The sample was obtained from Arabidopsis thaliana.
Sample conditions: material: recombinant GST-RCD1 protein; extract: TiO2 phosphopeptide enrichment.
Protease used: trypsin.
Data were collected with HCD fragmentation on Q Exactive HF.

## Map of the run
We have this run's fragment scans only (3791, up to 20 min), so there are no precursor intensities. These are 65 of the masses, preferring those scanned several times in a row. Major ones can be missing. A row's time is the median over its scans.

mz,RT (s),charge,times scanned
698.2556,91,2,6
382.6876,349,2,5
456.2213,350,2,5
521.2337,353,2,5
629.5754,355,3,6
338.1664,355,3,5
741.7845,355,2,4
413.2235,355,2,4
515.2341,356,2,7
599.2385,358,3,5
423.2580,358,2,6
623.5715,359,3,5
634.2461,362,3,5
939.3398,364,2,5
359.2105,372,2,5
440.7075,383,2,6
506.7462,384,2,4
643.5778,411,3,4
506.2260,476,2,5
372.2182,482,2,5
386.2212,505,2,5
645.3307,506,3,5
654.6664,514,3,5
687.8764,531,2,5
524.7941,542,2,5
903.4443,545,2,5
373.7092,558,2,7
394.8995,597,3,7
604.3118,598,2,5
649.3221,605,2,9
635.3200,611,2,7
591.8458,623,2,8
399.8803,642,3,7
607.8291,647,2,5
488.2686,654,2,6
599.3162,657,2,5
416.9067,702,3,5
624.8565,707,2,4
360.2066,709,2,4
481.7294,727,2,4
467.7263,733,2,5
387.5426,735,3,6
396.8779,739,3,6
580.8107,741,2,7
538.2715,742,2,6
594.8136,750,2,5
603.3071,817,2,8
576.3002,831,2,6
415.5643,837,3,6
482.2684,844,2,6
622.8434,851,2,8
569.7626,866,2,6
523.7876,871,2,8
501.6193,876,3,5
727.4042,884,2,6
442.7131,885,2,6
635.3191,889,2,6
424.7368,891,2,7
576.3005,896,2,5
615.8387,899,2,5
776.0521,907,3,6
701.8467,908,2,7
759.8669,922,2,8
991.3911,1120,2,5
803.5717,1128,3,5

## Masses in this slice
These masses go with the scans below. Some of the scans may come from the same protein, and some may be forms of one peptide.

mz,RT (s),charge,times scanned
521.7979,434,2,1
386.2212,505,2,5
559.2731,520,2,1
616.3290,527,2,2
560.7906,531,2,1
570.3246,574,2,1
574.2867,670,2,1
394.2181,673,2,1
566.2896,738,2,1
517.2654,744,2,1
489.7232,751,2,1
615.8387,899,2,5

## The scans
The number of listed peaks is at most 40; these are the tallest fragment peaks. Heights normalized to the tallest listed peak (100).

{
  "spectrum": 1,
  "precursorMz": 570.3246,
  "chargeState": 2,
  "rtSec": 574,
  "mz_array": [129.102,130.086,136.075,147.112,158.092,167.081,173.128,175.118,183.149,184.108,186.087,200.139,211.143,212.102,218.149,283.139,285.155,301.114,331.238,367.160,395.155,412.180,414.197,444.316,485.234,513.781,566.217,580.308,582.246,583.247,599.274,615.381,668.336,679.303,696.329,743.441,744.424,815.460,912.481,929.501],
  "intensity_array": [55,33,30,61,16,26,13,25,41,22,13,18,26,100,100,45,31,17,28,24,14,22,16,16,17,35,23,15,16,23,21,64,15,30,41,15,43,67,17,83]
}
Suggested sequence: LPNAEGNLIAK - 99%
From: Inactive poly [ADP-ribose] polymerase RCD1 (RCD1, Q8RY59)
Peak labels:
- 129.10: y1-H2O+
- 130.09: y1-NH3+
- 147.11: y1+
- 158.09: internal NA-CO
- 183.15: a2+
- 184.11: internal PN-CO
- 186.09: internal NA
- 200.14: y2-H2O+
- 211.14: b2+
- 212.10: internal PN
- 218.15: y2+
- 283.14: internal PNA
- 285.16: internal GNL
- 301.11: internal EGN
- 412.18: internal PNAE
- 414.20: internal EGNL
- 444.32: y4+
- 513.78: y10++
- 583.25: internal PNAEGN
- 615.38: y6+
- 668.34: a7+
- 679.30: b7-NH3+
- 696.33: b7+
- 744.42: y7+
- 815.46: y8+
- 912.48: y9-NH3+
- 929.50: y9+

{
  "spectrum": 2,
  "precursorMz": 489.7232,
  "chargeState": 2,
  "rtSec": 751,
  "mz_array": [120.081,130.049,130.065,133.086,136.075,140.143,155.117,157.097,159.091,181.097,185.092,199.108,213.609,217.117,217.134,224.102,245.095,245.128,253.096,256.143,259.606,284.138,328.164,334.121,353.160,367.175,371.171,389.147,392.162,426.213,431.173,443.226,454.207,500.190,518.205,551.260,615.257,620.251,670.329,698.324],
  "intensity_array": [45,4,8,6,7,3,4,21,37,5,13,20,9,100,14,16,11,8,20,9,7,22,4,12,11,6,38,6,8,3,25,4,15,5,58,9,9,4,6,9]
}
Suggested sequence: SPWM(+15.99)PFPT - 99%
From: Inactive poly [ADP-ribose] polymerase RCD1 (RCD1, Q8RY59)
Peak labels:
- 120.08: immonium F
- 157.10: a2+
- 159.09: immonium W
- 185.09: b2+
- 199.11: y2-H2O+
- 217.12: y2+
- 217.13: internal PF-CO
- 245.10: internal M(+15.99)P
- 245.13: internal PF
- 256.14: internal PW-CO
- 284.14: internal PW
- 334.12: internal WM(+15.99)
- 353.16: b3-H2O+
- 371.17: b3+
- 392.16: internal M(+15.99)PF
- 431.17: internal PWM(+15.99)
- 443.23: y4-H2O+
- 454.21: b4-CH4SO+
- 500.19: b4-H2O+
- 518.21: b4+
- 551.26: b5-CH4SO+
- 615.26: b5+
- 698.32: b6-CH4SO+

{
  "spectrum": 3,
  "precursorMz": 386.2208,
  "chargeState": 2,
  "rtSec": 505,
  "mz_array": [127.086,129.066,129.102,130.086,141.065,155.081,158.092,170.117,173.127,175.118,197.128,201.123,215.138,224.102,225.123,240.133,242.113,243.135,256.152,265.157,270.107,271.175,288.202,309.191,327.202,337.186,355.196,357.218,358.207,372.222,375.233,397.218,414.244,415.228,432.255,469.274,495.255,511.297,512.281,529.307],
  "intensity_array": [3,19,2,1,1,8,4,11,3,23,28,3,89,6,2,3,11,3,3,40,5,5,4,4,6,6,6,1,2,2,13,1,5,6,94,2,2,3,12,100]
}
Suggested sequence: EIPGSIR - 99%
From: Inactive poly [ADP-ribose] polymerase RCD1 (RCD1, Q8RY59)
Peak labels:
- 127.09: internal PG-CO
- 155.08: internal PG
- 158.09: y1-NH3+
- 173.13: internal SI-CO
- 175.12: y1+
- 201.12: internal SI
- 215.14: a2+
- 224.10: internal PGS-H2O
- 225.12: b2-H2O+
- 242.11: internal PGS
- 243.14: b2+
- 256.15: y5-H2O++
- 265.16: y5++
- 271.18: y2-NH3+
- 288.20: y2+
- 355.20: internal IPGS
- 358.21: y3-NH3+
- 375.23: y3+
- 414.24: y4-H2O+
- 415.23: y4-NH3+
- 432.26: y4+
- 511.30: y5-H2O+
- 512.28: y5-NH3+
- 529.31: y5+

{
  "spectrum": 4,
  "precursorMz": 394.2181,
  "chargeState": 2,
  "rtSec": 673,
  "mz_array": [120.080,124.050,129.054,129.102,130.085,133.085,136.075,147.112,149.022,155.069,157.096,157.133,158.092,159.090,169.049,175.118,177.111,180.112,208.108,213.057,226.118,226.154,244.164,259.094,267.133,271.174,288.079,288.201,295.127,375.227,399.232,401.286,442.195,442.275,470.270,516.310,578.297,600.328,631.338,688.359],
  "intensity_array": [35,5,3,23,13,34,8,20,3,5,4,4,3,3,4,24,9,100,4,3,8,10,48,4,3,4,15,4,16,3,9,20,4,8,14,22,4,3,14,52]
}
Suggested sequence: VGDDLLR - 99%
From: Inactive poly [ADP-ribose] polymerase RCD1 (RCD1, Q8RY59)
Peak labels:
- 129.10: a2+
- 157.10: b2+
- 158.09: y1-NH3+
- 175.12: y1+
- 271.17: y2-NH3+
- 288.08: internal GDD
- 288.20: y2+
- 401.29: y3+
- 516.31: y4+
- 631.34: y5+
- 688.36: y6+

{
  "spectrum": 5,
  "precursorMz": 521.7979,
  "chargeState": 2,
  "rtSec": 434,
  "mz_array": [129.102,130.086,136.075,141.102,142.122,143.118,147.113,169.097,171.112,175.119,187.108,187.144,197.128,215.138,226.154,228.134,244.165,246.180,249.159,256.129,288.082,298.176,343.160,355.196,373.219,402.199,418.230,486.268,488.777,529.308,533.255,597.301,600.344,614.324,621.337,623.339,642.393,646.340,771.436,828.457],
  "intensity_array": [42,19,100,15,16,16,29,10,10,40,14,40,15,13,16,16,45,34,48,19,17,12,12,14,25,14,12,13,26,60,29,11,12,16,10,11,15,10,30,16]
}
Suggested sequence: ITTLQNQPK - 99%
From: Inactive poly [ADP-ribose] polymerase RCD1 (RCD1, Q8RY59)
Peak labels:
- 129.10: y1-H2O+
- 130.09: y1-NH3+
- 147.11: y1+
- 187.14: a2+
- 197.13: b2-H2O+
- 215.14: b2+
- 226.15: y2-H2O+
- 244.17: y2+
- 298.18: b3-H2O+
- 355.20: y3-NH3+
- 486.27: y4+
- 597.30: y5-NH3+
- 614.32: y5+
- 828.46: y7+

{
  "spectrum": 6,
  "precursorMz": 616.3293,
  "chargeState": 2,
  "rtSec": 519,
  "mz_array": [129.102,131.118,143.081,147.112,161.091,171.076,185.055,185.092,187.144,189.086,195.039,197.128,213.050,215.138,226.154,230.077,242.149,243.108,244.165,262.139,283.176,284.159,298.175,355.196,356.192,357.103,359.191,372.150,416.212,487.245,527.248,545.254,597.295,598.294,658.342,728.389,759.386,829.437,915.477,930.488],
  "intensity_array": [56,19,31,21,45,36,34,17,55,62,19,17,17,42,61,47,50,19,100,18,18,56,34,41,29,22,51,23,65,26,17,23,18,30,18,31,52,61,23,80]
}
Suggested sequence: STITTLQN(+0.98)QPK - 85%; alternatively STITTLQNQ(+0.98)PK - 10%
The peaks do not settle the modification site.
From: Inactive poly [ADP-ribose] polymerase RCD1 (RCD1, Q8RY59)
Peak labels (first sequence):
- 129.10: y1-H2O+
- 147.11: y1+
- 161.09: a2+
- 171.08: b2-H2O+
- 187.14: internal TI-CO
- 189.09: b2+
- 197.13: internal TI-H2O
- 215.14: internal TI
- 226.15: y2-H2O+
- 242.15: internal LQ
- 244.17: y2+
- 284.16: b3-H2O+
- 355.20: y3-NH3+
- 372.15: internal QN(+0.98)Q
- 487.25: y4+
- 728.39: y6+
- 829.44: y7+
- 930.49: y8+

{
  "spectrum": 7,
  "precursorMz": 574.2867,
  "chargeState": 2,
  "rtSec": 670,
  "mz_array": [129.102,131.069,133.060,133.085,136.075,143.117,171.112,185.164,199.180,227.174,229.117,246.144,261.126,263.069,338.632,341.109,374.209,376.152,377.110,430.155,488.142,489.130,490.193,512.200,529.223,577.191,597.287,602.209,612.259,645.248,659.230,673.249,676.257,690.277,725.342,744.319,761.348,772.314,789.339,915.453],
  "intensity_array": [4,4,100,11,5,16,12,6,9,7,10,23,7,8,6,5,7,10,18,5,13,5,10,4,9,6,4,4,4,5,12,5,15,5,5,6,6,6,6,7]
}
Suggested sequence: VAENDM(+15.99)LLIN - 99%
From: Inactive poly [ADP-ribose] polymerase RCD1 (RCD1, Q8RY59)
Peak labels:
- 133.06: y1+
- 143.12: a2+
- 171.11: b2+
- 199.18: internal LL-CO
- 227.17: internal LL
- 229.12: y2-NH3+
- 246.14: y2+
- 261.13: internal M(+15.99)L
- 263.07: internal DM(+15.99)
- 374.21: internal M(+15.99)LL
- 376.15: internal DM(+15.99)L
- 377.11: internal NDM(+15.99)
- 430.16: internal AEND
- 490.19: internal NDM(+15.99)L
- 512.20: b5-NH3+
- 529.22: b5+
- 612.26: b6-CH4SO+
- 659.23: b6-NH3+
- 676.26: b6+
- 725.34: b7-CH4SO+
- 761.35: a7+
- 772.31: b7-NH3+
- 789.34: b7+

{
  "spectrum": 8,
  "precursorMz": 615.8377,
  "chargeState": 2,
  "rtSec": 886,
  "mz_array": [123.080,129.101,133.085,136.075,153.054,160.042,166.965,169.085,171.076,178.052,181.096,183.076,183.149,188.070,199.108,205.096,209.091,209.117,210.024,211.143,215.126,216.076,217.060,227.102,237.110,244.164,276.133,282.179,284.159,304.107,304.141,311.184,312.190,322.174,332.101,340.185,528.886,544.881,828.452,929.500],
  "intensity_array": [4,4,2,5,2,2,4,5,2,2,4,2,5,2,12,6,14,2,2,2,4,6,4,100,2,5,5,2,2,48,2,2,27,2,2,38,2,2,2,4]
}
Compared with scan 6, this peptide measures about 0.98 Da lighter. Recurring here: scan 6's y2+. Shifted by that mass: that scan's y7+ to 828.45, y8+ to 929.50.
Suggested sequence: STITTLQNQPK - 65%
From: Inactive poly [ADP-ribose] polymerase RCD1 (RCD1, Q8RY59), if the peptide is right
Peak labels:
- 129.10: y1-H2O+
- 171.08: b2-H2O+
- 244.16: y2+
- 284.16: b3-H2O+
- 828.45: y7+
- 929.50: y8+

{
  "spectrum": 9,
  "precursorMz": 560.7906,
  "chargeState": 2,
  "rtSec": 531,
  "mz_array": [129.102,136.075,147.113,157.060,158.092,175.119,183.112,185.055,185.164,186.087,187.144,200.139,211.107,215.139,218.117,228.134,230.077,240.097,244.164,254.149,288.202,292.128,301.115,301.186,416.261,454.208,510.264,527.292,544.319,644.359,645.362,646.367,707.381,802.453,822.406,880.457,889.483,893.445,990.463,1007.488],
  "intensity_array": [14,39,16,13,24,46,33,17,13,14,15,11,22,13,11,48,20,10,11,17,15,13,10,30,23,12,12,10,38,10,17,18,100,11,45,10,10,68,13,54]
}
Suggested sequence: INADYQQLR - 99%
From: Inactive poly [ADP-ribose] polymerase RCD1 (RCD1, Q8RY59)
Peak labels:
- 136.08: immonium Y
- 158.09: y1-NH3+
- 175.12: y1+
- 186.09: internal NA
- 200.14: a2+
- 211.11: b2-NH3+
- 228.13: b2+
- 288.20: y2+
- 292.13: internal YQ
- 301.12: internal NAD
- 416.26: y3+
- 527.29: y4-NH3+
- 544.32: y4+
- 707.38: y5+
- 822.41: y6+
- 893.45: y7+
- 990.46: y8-NH3+
- 1007.49: y8+

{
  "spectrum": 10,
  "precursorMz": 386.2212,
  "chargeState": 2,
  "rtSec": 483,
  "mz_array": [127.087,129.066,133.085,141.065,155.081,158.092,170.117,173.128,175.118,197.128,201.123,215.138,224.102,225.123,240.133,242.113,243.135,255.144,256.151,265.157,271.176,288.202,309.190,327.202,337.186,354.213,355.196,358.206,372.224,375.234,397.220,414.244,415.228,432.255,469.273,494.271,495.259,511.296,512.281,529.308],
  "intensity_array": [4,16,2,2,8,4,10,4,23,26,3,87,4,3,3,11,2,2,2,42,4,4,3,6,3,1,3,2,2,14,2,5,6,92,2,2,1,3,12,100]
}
The same precursor as scan 3 and at about the same time. Recurring here: scan 3's b2+, y1+, y2+, y3+, y4+, y5+ and y5++.
Suggested sequence: EIPGSIR - 99%
From: Inactive poly [ADP-ribose] polymerase RCD1 (RCD1, Q8RY59)
Peak labels:
- 127.09: internal PG-CO
- 155.08: internal PG
- 158.09: y1-NH3+
- 173.13: internal SI-CO
- 175.12: y1+
- 201.12: internal SI
- 215.14: a2+
- 224.10: internal PGS-H2O
- 225.12: b2-H2O+
- 242.11: internal PGS
- 243.14: b2+
- 256.15: y5-H2O++
- 265.16: y5++
- 271.18: y2-NH3+
- 288.20: y2+
- 355.20: internal IPGS
- 358.21: y3-NH3+
- 375.23: y3+
- 414.24: y4-H2O+
- 415.23: y4-NH3+
- 432.26: y4+
- 511.30: y5-H2O+
- 512.28: y5-NH3+
- 529.31: y5+

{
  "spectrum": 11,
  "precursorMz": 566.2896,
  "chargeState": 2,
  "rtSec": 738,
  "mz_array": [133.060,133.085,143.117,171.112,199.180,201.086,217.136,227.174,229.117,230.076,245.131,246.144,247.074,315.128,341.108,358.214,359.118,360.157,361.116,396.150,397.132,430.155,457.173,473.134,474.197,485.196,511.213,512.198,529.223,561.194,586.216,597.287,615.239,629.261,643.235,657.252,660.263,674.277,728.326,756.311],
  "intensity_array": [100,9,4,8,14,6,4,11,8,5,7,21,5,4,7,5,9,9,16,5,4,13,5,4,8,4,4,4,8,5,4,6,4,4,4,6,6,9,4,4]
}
Compared with scan 7, this peptide measures about 15.99 Da lighter. Shared peaks include scan 7's b2+, b5+, y1+ and y2+. Moved by the same mass: scan 7's b6+ to 660.26.
Suggested sequence: VAENDMLLIN - 99%
From: Inactive poly [ADP-ribose] polymerase RCD1 (RCD1, Q8RY59)
Peak labels:
- 133.06: y1+
- 143.12: a2+
- 171.11: b2+
- 199.18: internal LL-CO
- 201.09: internal AE
- 217.14: internal ML-CO
- 227.17: internal LL
- 229.12: y2-NH3+
- 230.08: internal ND
- 245.13: internal ML
- 246.14: y2+
- 247.07: internal DM
- 315.13: internal AEN
- 341.11: internal END-H2O
- 358.21: internal MLL
- 359.12: internal END
- 360.16: internal DML
- 361.12: internal NDM
- 430.16: internal AEND
- 474.20: internal NDML
- 511.21: b5-H2O+
- 512.20: b5-NH3+
- 529.22: b5+
- 643.24: b6-NH3+
- 660.26: b6+

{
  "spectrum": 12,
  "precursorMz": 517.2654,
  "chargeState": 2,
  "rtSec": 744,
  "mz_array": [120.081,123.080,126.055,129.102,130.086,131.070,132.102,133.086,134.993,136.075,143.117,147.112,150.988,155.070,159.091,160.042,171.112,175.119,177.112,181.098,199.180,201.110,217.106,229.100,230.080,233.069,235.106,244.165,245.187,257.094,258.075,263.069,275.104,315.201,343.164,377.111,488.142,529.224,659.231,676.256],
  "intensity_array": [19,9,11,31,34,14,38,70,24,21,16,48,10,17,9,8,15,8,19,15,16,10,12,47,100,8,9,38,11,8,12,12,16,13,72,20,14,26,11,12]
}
Relative to scan 7, the neutral mass is about 114.04 Da lighter. Recurring here: scan 7's b2+, b5+ and b6+. Moved by the same mass: scan 7's y2+ to 132.10 (y1+ here).
Suggested sequence: VAENDM(+15.99)LLI - 85%
From: Inactive poly [ADP-ribose] polymerase RCD1 (RCD1, Q8RY59)
Peak labels:
- 132.10: y1+
- 143.12: a2+
- 171.11: b2+
- 245.19: y2+
- 529.22: b5+
- 659.23: b6-NH3+
- 676.26: b6+

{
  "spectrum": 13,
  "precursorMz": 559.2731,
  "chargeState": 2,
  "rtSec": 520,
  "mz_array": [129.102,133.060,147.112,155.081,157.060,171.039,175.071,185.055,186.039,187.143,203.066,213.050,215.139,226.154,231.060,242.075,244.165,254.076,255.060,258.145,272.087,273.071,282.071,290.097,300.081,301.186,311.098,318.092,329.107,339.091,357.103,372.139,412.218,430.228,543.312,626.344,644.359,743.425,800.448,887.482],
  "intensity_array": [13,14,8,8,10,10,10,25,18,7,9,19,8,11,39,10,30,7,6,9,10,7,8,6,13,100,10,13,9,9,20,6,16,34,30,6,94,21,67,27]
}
Suggested sequence: DN(+0.98)SGVTLEGPK - 95%
From: Inactive poly [ADP-ribose] polymerase RCD1 (RCD1, Q8RY59)
Peak labels:
- 129.10: y1-H2O+
- 147.11: y1+
- 155.08: internal GP
- 187.14: internal TL-CO
- 203.07: a2+
- 213.05: b2-H2O+
- 215.14: internal TL
- 226.15: y2-H2O+
- 231.06: b2+
- 244.17: y2+
- 258.15: internal GVT
- 290.10: a3+
- 300.08: b3-H2O+
- 301.19: y3+
- 318.09: b3+
- 357.10: b4-H2O+
- 412.22: y4-H2O+
- 430.23: y4+
- 543.31: y5+
- 626.34: y6-H2O+
- 644.36: y6+
- 743.43: y7+
- 800.45: y8+
- 887.48: y9+

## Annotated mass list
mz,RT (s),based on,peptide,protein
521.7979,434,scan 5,ITTLQNQPK,RCD1
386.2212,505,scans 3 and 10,EIPGSIR,RCD1
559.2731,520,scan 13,DN(+0.98)SGVTLEGPK,RCD1
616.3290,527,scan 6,STITTLQN(+0.98)QPK (site uncertain),RCD1
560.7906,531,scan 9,INADYQQLR,RCD1
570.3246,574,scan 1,LPNAEGNLIAK,RCD1
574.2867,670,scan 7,VAENDM(+15.99)LLIN,RCD1
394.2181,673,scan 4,VGDDLLR,RCD1
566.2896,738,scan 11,VAENDMLLIN,RCD1
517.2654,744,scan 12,VAENDM(+15.99)LLI,RCD1
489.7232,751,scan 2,SPWM(+15.99)PFPT,RCD1
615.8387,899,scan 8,STITTLQNQPK (uncertain),"RCD1, if the peptide is right"

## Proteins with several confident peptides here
- Scans 1, 2, 3, 4, 5, 6, 7, 9, 10, 11, 12 and 13: 10 peptides of Inactive poly [ADP-ribose] polymerase RCD1 (RCD1, Q8RY59). These scans cover residues 453-463, 465-475, 505-512, 521-537, 554-571 and 574-580 of its 589 residues. Scan 8 may belong here too.